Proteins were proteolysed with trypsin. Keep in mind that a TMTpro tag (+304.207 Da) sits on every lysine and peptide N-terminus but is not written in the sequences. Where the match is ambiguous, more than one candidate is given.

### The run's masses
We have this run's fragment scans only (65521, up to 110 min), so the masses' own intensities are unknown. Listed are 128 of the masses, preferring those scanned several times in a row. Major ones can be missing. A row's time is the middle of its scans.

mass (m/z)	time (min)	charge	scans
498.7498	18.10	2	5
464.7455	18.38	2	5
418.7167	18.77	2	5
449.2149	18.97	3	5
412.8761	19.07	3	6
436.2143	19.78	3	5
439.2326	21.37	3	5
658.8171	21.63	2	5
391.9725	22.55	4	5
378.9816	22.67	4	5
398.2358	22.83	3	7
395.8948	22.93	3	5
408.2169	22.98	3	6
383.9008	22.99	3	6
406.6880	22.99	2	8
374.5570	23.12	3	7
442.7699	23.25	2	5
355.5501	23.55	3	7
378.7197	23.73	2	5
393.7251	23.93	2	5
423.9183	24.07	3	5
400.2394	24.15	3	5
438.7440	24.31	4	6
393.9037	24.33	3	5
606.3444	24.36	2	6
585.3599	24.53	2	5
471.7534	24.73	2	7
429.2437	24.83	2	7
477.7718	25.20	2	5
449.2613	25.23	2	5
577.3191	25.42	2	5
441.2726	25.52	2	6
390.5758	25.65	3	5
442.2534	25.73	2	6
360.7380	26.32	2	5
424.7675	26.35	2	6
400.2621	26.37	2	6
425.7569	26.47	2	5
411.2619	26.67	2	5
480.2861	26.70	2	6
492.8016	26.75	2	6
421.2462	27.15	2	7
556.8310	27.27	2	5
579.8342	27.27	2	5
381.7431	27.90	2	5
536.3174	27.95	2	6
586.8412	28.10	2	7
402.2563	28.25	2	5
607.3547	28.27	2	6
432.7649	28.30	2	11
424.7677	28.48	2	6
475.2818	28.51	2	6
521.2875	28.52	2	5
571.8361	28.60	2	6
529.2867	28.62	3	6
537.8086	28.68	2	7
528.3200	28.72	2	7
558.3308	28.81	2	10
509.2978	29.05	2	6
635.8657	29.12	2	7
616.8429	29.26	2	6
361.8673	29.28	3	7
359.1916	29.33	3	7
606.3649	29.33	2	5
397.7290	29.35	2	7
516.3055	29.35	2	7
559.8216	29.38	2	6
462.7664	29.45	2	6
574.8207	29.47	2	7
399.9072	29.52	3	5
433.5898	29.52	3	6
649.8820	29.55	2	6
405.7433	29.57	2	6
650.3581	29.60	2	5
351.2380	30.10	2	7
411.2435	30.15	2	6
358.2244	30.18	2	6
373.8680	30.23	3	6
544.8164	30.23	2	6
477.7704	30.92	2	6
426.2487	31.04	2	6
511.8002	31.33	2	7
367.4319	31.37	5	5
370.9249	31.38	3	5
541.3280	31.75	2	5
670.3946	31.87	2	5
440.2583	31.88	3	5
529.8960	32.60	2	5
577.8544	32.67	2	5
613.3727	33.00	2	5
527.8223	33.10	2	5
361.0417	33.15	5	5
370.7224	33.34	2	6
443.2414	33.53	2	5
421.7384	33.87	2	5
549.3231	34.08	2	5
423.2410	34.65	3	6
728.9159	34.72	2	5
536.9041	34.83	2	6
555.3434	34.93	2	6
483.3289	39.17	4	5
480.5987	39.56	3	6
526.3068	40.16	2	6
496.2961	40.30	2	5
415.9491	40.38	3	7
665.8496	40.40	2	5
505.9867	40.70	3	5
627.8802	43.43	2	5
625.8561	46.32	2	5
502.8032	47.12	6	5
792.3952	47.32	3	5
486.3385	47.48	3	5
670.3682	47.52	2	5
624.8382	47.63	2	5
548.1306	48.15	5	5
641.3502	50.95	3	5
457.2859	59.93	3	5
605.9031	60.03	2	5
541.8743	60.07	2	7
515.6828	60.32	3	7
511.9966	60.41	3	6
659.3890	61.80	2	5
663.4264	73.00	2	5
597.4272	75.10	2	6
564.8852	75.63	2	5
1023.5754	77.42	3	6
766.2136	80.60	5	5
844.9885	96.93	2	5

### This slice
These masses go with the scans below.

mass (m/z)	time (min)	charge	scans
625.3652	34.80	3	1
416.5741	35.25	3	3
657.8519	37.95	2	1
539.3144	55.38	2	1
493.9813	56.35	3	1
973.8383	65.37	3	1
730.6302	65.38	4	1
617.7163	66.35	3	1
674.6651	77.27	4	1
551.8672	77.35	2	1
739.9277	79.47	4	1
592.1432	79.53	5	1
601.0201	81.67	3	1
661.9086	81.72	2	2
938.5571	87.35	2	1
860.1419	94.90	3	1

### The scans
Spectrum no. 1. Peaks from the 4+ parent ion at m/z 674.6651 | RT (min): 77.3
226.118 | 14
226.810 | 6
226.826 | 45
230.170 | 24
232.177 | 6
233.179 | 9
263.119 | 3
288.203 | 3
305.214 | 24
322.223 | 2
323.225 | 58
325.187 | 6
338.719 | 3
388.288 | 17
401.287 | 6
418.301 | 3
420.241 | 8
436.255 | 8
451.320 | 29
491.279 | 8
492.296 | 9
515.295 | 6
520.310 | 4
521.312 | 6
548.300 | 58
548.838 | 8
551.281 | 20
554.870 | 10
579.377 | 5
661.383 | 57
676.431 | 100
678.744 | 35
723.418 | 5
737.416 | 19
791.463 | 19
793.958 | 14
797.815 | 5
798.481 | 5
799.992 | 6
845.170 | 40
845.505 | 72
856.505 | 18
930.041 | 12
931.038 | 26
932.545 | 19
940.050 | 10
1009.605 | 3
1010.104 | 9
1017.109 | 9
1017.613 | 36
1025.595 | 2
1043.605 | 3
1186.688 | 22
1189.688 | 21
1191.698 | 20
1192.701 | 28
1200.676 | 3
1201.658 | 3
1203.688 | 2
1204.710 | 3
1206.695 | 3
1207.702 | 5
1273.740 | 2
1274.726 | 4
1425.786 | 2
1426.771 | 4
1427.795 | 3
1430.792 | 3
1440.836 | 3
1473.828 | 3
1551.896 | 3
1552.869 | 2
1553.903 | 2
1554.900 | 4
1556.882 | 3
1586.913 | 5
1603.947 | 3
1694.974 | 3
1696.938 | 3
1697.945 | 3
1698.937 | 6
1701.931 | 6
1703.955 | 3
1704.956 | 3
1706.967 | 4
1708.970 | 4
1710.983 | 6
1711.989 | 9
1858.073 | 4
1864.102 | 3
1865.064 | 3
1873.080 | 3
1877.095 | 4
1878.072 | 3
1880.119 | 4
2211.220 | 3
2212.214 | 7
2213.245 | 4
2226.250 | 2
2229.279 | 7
Peak annotations: 451.320 (y(1)), 579.377 (y(2)), 676.431 (y(3)), 338.719 (y(3)++), 554.870 (y(4)++), 799.992 (y(8)++), 436.255 (b(1)), 551.281 (b(2)), 492.296 (b(3)++), 548.838 (b(4)++), 1473.828 (b(7)), 737.416 (b(7)++), 1586.913 (b(8)), 793.958 (b(8)++), 1010.104 (b(9)++), 305.214 (tag ion)
Call: MDKITEFIKPQK with an M+1 precursor, 0.99

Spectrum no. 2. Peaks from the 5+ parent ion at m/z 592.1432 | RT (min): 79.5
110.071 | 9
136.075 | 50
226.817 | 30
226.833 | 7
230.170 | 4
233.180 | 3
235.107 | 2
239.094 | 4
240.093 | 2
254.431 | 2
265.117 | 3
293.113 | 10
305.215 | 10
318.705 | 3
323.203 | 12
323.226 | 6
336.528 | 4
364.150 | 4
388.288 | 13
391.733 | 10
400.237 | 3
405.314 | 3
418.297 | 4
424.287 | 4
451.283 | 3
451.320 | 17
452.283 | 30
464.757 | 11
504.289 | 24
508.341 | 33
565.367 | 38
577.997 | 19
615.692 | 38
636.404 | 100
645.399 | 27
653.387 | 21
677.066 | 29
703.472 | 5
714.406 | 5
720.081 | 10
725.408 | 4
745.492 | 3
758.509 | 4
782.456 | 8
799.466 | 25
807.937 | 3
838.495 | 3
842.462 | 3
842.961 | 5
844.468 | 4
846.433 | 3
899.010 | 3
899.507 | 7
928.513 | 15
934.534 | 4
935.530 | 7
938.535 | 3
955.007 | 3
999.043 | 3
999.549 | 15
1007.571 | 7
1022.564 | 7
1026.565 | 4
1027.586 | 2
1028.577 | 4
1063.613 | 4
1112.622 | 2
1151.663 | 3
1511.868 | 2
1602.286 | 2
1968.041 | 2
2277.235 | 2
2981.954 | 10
Peak annotations: 451.320 (y(1)), 508.341 (y(2)), 645.399 (y(3)), 323.203 (y(3)++), 782.456 (y(4)), 391.733 (y(4)++), 1007.571 (y(6)), 504.289 (y(6)++), 336.528 (y(6)+++), 577.997 (y(9)+++), 615.692 (y(10)+++), 653.387 (y(11)+++), 677.066 (y(12)+++), 720.081 (y(13)+++), 452.283 (b(1)), 565.367 (b(2)), 636.404 (b(3)), 799.466 (b(4)), 928.513 (b(5)), 999.549 (b(6)), 1112.622 (b(7)), 424.287 (a(1)), 235.107 (int(AY)), 265.117 (int(YE-CO)), 293.113 (int(YE)), 364.150 (int(AYE)), 838.495 (int(LEKY)), 110.071 (H immonium), 136.075 (Y immonium), 305.215 (tag ion)
Call: FLAYEALLEKYPQHHGK, 0.99

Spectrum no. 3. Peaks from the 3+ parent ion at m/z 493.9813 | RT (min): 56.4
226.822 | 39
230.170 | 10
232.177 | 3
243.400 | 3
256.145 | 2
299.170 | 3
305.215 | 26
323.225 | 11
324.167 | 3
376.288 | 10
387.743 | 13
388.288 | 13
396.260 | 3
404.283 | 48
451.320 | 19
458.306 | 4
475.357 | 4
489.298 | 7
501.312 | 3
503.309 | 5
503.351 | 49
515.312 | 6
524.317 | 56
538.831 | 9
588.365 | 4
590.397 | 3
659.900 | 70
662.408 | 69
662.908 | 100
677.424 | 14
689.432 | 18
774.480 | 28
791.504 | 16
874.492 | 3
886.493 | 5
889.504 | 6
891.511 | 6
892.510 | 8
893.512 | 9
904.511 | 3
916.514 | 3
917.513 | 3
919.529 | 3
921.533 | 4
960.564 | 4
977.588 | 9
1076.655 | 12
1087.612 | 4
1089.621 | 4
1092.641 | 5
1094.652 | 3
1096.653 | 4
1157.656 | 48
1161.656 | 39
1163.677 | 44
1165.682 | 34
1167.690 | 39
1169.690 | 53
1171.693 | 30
Peak annotations: 451.320 (y(1)), 791.504 (y(4)), 396.260 (y(4)++), 977.588 (y(5)), 489.298 (y(5)++), 1076.655 (y(6)), 538.831 (y(6)++), 404.283 (b(1)), 503.351 (b(2)), 689.432 (b(3)), 515.312 (b(6)++), 590.397 (y(2)-NH3), 677.424 (y(3)-NH3), 774.480 (y(4)-NH3), 387.743 (y(4)-NH3++), 960.564 (y(5)-NH3), 376.288 (a(1)), 475.357 (a(2)), 305.215 (tag ion)
Call: VVWPSRK, 0.90

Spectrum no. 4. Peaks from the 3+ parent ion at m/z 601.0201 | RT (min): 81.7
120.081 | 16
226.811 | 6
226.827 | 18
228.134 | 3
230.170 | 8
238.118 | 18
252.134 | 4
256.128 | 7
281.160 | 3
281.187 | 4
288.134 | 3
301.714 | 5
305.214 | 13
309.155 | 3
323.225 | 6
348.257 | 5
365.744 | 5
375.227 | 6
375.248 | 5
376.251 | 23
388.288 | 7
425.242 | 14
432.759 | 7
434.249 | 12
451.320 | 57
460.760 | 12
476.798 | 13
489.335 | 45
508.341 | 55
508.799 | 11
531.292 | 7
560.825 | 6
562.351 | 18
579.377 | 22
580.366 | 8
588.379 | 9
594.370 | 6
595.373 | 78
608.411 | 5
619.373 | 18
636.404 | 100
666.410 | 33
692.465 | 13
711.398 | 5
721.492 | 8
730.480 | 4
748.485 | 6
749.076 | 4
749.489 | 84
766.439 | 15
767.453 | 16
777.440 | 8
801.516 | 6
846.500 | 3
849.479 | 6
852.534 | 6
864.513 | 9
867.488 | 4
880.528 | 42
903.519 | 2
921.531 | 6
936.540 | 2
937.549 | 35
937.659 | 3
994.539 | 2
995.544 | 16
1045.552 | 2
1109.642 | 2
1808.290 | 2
Peak annotations: 451.320 (y(1)), 508.341 (y(2)), 595.373 (y(3)), 666.410 (y(4)), 767.453 (y(5)), 864.513 (y(6)), 432.759 (y(6)++), 921.531 (y(7)), 376.251 (b(1)), 489.335 (b(2)), 636.404 (b(3)), 749.489 (b(4)), 880.528 (b(5)), 937.549 (b(6)), 375.227 (y(5)-H2O++), 846.500 (y(6)-H2O), 903.519 (y(7)-H2O), 348.257 (a(1)), 608.411 (a(3)), 721.492 (a(4)), 852.534 (a(5)), 238.118 (int(GPT-H2O)), 256.128 (int(GPT)), 120.081 (F immonium), 305.214 (tag ion)
Call: AIFLMGPTASGK, 0.99

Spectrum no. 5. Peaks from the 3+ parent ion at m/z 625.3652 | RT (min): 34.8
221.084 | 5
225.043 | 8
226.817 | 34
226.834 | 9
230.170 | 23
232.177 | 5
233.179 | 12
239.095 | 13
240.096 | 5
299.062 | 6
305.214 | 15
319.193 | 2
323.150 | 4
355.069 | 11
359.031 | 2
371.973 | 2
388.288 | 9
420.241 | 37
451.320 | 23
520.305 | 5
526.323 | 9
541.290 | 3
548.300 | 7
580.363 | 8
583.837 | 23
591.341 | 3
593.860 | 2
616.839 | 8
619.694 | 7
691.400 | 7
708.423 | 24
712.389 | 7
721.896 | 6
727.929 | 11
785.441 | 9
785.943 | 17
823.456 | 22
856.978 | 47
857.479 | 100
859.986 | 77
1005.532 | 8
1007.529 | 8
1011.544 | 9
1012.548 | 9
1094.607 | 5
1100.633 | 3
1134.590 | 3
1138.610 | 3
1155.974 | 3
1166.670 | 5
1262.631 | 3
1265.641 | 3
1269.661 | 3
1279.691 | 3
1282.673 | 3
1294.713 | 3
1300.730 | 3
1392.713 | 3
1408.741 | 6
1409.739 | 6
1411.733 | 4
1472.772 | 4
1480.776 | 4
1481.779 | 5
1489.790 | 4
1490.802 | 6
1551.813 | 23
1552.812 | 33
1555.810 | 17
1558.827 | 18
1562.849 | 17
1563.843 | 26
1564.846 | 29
Peak annotations: 451.320 (y(1)), 580.363 (y(2)), 708.423 (y(3)), 823.456 (y(4)), 727.929 (y(7)++), 420.241 (b(1)), 548.300 (b(2)), 526.323 (b(4)++), 1166.670 (b(5)), 583.837 (b(5)++), 712.389 (b(7)++), 691.400 (y(3)-NH3), 520.305 (a(2)), 591.341 (a(3)), 619.694 (p-NH3+++), 305.214 (tag ion)
Call: DQAKDQEK, 0.99

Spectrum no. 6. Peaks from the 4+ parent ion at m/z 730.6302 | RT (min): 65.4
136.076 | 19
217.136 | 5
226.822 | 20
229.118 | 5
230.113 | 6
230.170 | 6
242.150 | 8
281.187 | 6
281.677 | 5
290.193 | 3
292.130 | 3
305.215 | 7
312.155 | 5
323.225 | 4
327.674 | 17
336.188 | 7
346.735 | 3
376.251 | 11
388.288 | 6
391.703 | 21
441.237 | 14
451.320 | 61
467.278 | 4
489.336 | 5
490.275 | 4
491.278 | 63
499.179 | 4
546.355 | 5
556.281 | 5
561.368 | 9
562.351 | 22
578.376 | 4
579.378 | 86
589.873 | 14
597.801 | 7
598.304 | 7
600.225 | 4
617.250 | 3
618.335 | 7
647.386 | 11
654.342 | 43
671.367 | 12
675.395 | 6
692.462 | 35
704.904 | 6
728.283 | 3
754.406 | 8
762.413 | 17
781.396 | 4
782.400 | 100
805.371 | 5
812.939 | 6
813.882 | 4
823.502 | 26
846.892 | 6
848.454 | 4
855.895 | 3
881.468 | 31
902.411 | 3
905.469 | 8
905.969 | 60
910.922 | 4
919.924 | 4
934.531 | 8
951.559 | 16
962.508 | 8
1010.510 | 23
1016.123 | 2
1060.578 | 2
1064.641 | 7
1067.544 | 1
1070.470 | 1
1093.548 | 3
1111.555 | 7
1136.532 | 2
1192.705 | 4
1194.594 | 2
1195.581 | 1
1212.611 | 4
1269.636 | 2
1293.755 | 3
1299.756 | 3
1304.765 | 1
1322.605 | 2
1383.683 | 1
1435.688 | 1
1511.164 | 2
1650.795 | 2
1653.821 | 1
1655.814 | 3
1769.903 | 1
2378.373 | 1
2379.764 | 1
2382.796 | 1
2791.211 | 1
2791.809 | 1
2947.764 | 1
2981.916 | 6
Peak annotations: 451.320 (y(1)), 579.378 (y(2)), 290.193 (y(2)++), 692.462 (y(3)), 346.735 (y(3)++), 823.502 (y(4)), 951.559 (y(5)), 1064.641 (y(6)), 1192.705 (y(7)), 1293.755 (y(8)), 376.251 (b(1)), 491.278 (b(2)), 654.342 (b(3)), 782.400 (b(4)), 881.468 (b(5)), 1010.510 (b(6)), 1111.555 (b(7)), 1212.611 (b(8)), 1269.636 (b(9)), 1383.683 (b(10)), 561.368 (y(2)-H2O), 562.351 (y(2)-NH3), 281.677 (y(2)-NH3++), 934.531 (y(5)-NH3), 1093.548 (b(7)-H2O), 1194.594 (b(8)-H2O), 1195.581 (b(8)-NH3), 754.406 (a(4)), 229.118 (int(VE)), 230.113 (int(TQ)), 242.150 (int(QL)), 292.130 (int(YQ)), 136.076 (Y immonium), 305.215 (tag ion)
Call: ADYQVETTGNNETQLQMIQK, 0.99

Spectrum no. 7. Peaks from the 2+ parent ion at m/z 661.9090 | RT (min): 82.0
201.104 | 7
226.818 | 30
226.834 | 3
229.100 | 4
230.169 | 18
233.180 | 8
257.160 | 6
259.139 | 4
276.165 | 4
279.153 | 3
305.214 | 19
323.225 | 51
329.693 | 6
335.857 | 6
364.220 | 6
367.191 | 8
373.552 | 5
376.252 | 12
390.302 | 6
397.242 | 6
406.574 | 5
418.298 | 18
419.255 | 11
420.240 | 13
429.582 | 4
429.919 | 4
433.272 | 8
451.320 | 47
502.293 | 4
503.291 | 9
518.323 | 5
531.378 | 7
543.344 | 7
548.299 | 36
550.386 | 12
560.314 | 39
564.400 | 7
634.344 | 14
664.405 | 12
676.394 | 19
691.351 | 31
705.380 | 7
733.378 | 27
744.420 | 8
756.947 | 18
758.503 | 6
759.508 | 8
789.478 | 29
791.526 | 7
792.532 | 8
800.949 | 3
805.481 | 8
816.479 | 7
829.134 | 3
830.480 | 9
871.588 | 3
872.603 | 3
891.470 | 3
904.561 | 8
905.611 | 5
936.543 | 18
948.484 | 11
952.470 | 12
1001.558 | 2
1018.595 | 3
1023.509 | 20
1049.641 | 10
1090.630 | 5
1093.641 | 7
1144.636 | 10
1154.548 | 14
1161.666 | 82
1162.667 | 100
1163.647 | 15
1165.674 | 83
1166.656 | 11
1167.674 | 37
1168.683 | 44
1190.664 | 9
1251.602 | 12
Peak annotations: 805.481 (y(7)), 904.561 (y(8)), 419.255 (b(1)), 518.323 (b(2)), 676.394 (b(4)), 789.478 (b(5)), 936.543 (b(6)), 1049.641 (b(7)), 257.160 (y(2)-NH3), 305.214 (tag ion)
Call: NVSALFLVR, 0.90

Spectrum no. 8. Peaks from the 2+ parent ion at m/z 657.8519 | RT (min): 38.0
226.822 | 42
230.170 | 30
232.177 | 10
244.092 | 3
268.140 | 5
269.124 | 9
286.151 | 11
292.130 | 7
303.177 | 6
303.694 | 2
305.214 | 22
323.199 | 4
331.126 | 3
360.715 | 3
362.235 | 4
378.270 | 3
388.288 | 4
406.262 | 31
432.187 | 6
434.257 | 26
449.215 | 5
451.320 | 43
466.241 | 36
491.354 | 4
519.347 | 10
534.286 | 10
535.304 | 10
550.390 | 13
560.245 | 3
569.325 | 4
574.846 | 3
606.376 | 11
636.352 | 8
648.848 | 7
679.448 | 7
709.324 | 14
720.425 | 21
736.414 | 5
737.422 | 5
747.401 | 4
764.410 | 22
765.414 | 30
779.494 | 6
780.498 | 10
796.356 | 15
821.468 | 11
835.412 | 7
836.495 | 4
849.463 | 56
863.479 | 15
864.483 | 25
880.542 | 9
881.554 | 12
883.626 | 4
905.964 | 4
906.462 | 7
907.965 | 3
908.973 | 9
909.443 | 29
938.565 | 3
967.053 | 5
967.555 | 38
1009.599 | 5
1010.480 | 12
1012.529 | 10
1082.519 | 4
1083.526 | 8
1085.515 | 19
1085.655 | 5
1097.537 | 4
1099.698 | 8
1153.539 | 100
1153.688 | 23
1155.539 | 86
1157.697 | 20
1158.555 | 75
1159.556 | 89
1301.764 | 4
Peak annotations: 303.177 (y(2)), 466.241 (y(3)), 709.324 (y(6)), 796.356 (y(7)), 909.443 (y(8)), 406.262 (b(1)), 519.347 (b(2)), 606.376 (b(3)), 720.425 (b(5)), 849.463 (b(6)), 1012.529 (b(7)), 286.151 (y(2)-NH3), 449.215 (y(3)-NH3), 378.270 (a(1)), 491.354 (a(2)), 821.468 (a(6)), 648.848 (p-H2O++), 244.092 (int(GGE)), 331.126 (int(SGGE)), 305.214 (tag ion)
Call: TLSGGEYQR, 0.99

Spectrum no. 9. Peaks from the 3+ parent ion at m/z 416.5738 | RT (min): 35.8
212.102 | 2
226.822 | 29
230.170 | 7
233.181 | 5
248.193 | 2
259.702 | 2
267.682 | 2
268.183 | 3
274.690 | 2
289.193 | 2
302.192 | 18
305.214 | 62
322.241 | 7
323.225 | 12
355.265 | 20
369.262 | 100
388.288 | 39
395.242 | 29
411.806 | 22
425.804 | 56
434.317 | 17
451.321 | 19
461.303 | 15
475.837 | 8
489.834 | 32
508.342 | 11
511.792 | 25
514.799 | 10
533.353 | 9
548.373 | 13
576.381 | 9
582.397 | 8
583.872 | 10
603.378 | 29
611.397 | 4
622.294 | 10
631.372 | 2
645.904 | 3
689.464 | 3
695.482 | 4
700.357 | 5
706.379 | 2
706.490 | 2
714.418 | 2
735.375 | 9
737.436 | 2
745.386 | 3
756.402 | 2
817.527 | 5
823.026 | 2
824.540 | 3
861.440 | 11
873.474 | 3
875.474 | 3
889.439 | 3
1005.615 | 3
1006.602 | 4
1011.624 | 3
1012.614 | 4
Peak annotations: nothing assigned
Call: no peptide assigned

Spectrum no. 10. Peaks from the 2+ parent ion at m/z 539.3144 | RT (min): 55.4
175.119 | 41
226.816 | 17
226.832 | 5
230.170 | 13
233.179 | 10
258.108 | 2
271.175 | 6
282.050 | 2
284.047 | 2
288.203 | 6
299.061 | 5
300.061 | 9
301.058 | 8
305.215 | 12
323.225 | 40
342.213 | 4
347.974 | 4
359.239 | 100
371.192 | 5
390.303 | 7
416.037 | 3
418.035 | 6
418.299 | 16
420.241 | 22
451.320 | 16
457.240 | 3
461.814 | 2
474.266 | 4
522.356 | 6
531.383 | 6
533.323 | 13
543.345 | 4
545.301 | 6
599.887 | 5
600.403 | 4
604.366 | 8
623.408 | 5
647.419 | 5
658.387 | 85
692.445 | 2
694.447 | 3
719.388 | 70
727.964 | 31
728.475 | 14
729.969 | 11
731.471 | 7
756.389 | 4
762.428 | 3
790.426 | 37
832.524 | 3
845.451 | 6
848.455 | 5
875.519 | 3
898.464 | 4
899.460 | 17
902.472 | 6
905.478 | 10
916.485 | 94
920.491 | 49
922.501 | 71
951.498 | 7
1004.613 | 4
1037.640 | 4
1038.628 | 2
Peak annotations: 175.119 (y(1)), 288.203 (y(2)), 359.239 (y(3)), 474.266 (y(4)), 545.301 (y(5)), 658.387 (y(6)), 420.241 (b(1)), 533.323 (b(2)), 604.366 (b(3)), 719.388 (b(4)), 790.426 (b(5)), 271.175 (y(2)-NH3), 342.213 (y(3)-NH3), 457.240 (y(4)-NH3), 762.428 (a(5)), 258.108 (int(AN[+0.9840]A)), 371.192 (int(LAN[+0.9840]A)), 305.215 (tag ion)
Call: DLAN[+0.9840]AIR, 0.99

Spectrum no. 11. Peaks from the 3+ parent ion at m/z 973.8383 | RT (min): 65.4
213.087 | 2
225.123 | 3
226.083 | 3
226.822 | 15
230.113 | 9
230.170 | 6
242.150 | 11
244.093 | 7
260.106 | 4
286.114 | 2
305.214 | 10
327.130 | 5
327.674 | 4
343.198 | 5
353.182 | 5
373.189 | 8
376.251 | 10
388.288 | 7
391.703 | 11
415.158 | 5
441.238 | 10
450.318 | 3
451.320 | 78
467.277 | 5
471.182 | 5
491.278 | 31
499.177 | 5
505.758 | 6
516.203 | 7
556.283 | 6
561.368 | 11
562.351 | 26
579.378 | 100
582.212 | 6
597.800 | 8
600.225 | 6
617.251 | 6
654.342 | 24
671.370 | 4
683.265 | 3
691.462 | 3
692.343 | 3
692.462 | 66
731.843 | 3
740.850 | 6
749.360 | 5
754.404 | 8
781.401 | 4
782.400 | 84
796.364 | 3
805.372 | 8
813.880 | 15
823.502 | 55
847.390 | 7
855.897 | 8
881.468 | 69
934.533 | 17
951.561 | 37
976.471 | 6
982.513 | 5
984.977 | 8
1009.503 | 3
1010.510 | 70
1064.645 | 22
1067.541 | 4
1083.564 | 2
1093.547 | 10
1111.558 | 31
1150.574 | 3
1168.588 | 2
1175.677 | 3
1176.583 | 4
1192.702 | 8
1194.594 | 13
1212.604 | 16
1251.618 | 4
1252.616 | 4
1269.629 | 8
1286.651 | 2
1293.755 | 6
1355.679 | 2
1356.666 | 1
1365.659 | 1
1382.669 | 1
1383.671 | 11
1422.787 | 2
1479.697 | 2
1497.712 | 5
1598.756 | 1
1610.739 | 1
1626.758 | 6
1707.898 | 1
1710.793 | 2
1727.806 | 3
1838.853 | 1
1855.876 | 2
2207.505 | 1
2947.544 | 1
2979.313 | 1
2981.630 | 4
The same neutral mass as scan 6, in a different charge state and at about the same time. The peaks in common include that scan's y(1), y(2), y(3), y(4), y(5), y(6), y(7) and y(8).
Peak annotations: 451.320 (y(1)), 579.378 (y(2)), 692.462 (y(3)), 823.502 (y(4)), 951.561 (y(5)), 1064.645 (y(6)), 1192.702 (y(7)), 1293.755 (y(8)), 1422.787 (y(9)), 1707.898 (y(12)), 376.251 (b(1)), 491.278 (b(2)), 654.342 (b(3)), 782.400 (b(4)), 881.468 (b(5)), 1010.510 (b(6)), 1111.558 (b(7)), 1212.604 (b(8)), 1269.629 (b(9)), 1383.671 (b(10)), 1497.712 (b(11)), 1626.758 (b(12)), 1727.806 (b(13)), 1855.876 (b(14)), 561.368 (y(2)-H2O), 562.351 (y(2)-NH3), 934.533 (y(5)-NH3), 1175.677 (y(7)-NH3), 1093.547 (b(7)-H2O), 1194.594 (b(8)-H2O), 1251.618 (b(9)-H2O), 1365.659 (b(10)-H2O), 1479.697 (b(11)-H2O), 754.404 (a(4)), 982.513 (a(6)), 1083.564 (a(7)), 1355.679 (a(10)), 1598.756 (a(12)), 226.083 (int(NE-H2O)), 230.113 (int(TQ)), 242.150 (int(QL)), 244.093 (int(NE)), 260.106 (int(QM)), 286.114 (int(GNN)), 343.198 (int(TQL)), 373.189 (int(LQM)), 415.158 (int(GNNE)), 305.214 (tag ion), 1252.616 (b(9)-H2O isotope)
Call: ADYQVETTGNNETQLQMIQK, 0.99

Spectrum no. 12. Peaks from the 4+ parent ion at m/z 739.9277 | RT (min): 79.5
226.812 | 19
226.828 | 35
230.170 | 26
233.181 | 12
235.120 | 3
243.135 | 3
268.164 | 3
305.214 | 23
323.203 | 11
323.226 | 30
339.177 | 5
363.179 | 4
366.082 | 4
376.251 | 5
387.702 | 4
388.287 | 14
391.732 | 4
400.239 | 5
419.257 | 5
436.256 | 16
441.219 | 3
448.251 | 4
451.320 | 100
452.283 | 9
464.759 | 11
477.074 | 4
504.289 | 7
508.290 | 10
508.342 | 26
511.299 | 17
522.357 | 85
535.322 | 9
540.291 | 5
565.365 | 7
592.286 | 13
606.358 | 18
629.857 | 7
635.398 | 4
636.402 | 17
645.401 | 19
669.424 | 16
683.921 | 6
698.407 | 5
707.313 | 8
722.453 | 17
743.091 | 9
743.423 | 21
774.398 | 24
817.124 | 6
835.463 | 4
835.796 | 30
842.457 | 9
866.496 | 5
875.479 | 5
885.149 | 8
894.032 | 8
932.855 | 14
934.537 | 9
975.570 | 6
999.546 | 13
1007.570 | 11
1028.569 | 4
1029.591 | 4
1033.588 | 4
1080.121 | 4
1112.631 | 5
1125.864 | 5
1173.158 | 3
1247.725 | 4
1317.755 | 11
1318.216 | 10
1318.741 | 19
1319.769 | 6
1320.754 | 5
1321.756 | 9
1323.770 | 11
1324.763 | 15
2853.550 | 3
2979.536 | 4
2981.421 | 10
Same neutral mass as scan 2, in a different charge state and at about the same time. Recurring here: scan 2's b(7), y(1), y(2), y(3), y(3)++, y(4)++, y(6) and y(6)++.
Peak annotations: 451.320 (y(1)), 508.342 (y(2)), 645.401 (y(3)), 323.203 (y(3)++), 391.732 (y(4)++), 1007.570 (y(6)), 504.289 (y(6)++), 866.496 (y(9)++), 452.283 (b(1)), 565.365 (b(2)), 636.402 (b(3)), 999.546 (b(6)), 1112.631 (b(7)), 894.032 (b(10)++), 975.570 (b(11)++), 817.124 (b(15)+++), 363.179 (int(PQH)), 305.214 (tag ion)
Call: FLAYEALLEKYPQHHGK, 0.99

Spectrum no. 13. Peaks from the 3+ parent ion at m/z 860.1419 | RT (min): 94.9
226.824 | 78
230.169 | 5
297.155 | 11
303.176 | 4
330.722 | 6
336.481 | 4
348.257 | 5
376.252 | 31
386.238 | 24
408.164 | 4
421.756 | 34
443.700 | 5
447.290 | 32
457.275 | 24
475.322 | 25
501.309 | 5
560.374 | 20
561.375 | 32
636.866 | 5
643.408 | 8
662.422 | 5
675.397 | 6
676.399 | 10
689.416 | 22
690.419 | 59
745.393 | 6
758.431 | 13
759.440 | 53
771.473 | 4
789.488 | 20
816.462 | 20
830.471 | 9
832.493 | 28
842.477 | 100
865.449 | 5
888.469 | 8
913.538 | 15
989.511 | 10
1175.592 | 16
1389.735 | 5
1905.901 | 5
Peak annotations: 303.176 (y(2)), 501.309 (y(4)), 888.469 (y(7)), 989.511 (y(8)), 1175.592 (y(9)), 1389.735 (y(11)), 376.252 (b(1)), 475.322 (b(2)), 643.408 (b(4)), 771.473 (b(5)), 913.538 (b(7)), 348.257 (a(1))
Call: AVPAQAAYLTLWTMQQVVQR, 0.99

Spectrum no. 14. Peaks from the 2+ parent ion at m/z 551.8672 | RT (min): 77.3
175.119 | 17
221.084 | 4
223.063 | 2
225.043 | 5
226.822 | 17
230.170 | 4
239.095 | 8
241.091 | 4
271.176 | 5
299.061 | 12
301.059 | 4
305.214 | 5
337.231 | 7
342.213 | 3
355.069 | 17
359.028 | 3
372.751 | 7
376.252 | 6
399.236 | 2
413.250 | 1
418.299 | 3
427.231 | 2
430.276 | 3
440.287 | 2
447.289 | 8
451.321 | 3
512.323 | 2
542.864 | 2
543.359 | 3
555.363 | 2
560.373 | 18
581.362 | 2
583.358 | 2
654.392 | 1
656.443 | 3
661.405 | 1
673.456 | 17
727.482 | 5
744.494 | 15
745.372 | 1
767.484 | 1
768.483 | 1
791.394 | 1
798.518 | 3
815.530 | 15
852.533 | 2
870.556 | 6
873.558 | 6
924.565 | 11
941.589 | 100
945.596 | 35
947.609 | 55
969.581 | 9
Peak annotations: 175.119 (y(1)), 430.276 (y(4)), 543.359 (y(5)), 656.443 (y(6)), 727.482 (y(7)), 376.252 (b(1)), 447.289 (b(2)), 560.373 (b(3)), 673.456 (b(4)), 744.494 (b(5)), 815.530 (b(6)), 271.176 (y(2)-NH3), 342.213 (y(3)-NH3), 413.250 (y(4)-NH3), 542.864 (p-H2O++), 305.214 (tag ion)
Call: AALLAALR, 0.99

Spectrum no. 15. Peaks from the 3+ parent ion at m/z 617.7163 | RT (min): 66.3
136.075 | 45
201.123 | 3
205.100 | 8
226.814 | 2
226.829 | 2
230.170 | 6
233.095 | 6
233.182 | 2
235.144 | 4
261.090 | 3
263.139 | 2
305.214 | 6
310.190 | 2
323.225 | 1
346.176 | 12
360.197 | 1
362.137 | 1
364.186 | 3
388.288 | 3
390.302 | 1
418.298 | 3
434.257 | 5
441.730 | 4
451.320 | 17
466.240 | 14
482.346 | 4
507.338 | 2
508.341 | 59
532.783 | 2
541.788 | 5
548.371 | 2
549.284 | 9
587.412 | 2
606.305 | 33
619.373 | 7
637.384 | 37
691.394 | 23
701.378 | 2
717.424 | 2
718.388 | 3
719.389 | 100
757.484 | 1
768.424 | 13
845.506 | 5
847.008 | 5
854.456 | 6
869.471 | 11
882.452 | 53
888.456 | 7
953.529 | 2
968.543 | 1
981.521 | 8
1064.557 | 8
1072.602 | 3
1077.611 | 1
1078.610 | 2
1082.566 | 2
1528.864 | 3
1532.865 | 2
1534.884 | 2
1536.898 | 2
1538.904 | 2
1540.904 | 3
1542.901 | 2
Peak annotations: 466.240 (y(4)), 888.456 (y(8)), 717.424 (y(10)++), 418.298 (b(1)), 482.346 (b(3)++), 587.412 (b(5)++), 757.484 (b(9)++), 390.302 (a(1)), 136.075 (Y immonium), 305.214 (tag ion)
Call: ILKPLPDAGYR, 0.40
Probably co-isolated: EDGIYVTMEGK (3+), giving 451.320 (y(1)), 508.341 (y(2)), 549.284 (b(2)), 606.305 (b(3)), 637.384 (y(3)), 719.389 (b(4)), 768.424 (y(4)), 869.471 (y(5)), 882.452 (b(5)), 968.543 (y(6)), 981.521 (b(6)), 1082.566 (b(7))

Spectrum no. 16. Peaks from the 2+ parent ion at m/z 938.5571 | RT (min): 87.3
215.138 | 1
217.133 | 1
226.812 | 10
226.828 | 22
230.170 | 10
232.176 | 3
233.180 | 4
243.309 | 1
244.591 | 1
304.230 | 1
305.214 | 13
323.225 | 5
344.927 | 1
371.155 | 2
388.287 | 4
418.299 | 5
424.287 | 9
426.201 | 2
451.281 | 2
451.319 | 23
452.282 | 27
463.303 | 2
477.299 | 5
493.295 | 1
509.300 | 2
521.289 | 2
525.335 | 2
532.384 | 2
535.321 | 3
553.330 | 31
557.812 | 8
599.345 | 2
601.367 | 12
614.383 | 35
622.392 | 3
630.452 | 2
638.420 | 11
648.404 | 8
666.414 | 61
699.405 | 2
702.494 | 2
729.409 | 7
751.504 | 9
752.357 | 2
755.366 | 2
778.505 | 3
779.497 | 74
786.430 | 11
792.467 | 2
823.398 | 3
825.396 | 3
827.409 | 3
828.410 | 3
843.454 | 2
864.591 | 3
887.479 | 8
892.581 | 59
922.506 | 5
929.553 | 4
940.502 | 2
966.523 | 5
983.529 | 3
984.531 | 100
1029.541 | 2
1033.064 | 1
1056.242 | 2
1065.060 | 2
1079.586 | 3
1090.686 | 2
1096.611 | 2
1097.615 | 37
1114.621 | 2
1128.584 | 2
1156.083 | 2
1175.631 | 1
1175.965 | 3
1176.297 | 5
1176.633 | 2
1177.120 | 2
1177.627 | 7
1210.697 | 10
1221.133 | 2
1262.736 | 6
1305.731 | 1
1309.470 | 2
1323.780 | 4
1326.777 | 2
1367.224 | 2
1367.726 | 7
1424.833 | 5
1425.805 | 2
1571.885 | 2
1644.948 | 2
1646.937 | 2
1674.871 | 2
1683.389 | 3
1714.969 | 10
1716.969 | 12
Peak annotations: 451.319 (y(1)), 614.383 (y(2)), 729.409 (y(3)), 786.430 (y(4)), 887.479 (y(5)), 984.531 (y(6)), 1097.615 (y(7)), 1210.697 (y(8)), 1323.780 (y(9)), 1424.833 (y(10)), 452.282 (b(1)), 553.330 (b(2)), 666.414 (b(3)), 779.497 (b(4)), 892.581 (b(5)), 1090.686 (b(7)), 1262.736 (b(9)), 1425.805 (b(10)), 966.523 (y(6)-H2O), 535.321 (b(2)-H2O), 648.404 (b(3)-H2O), 424.287 (a(1)), 525.335 (a(2)), 638.420 (a(3)), 751.504 (a(4)), 864.591 (a(5)), 929.553 (p-H2O++), 215.138 (int(TL)), 371.155 (int(PTGD)), 305.214 (tag ion)
Call: FTLILPTGDYK, 0.99

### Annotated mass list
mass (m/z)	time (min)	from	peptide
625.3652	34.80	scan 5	DQAKDQEK
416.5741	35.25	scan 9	not assigned
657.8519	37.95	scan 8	TLSGGEYQR
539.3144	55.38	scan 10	DLAN[+0.9840]AIR
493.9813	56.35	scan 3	VVWPSRK
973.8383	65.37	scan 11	ADYQVETTGNNETQLQMIQK
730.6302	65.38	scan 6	ADYQVETTGNNETQLQMIQK
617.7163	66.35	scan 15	ILKPLPDAGYR (only a guess)
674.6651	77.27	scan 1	MDKITEFIKPQK with an M+1 precursor
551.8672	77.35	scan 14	AALLAALR
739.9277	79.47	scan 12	FLAYEALLEKYPQHHGK
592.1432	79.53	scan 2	FLAYEALLEKYPQHHGK
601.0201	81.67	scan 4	AIFLMGPTASGK
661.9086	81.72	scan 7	NVSALFLVR
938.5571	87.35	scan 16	FTLILPTGDYK
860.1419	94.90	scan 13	AVPAQAAYLTLWTMQQVVQR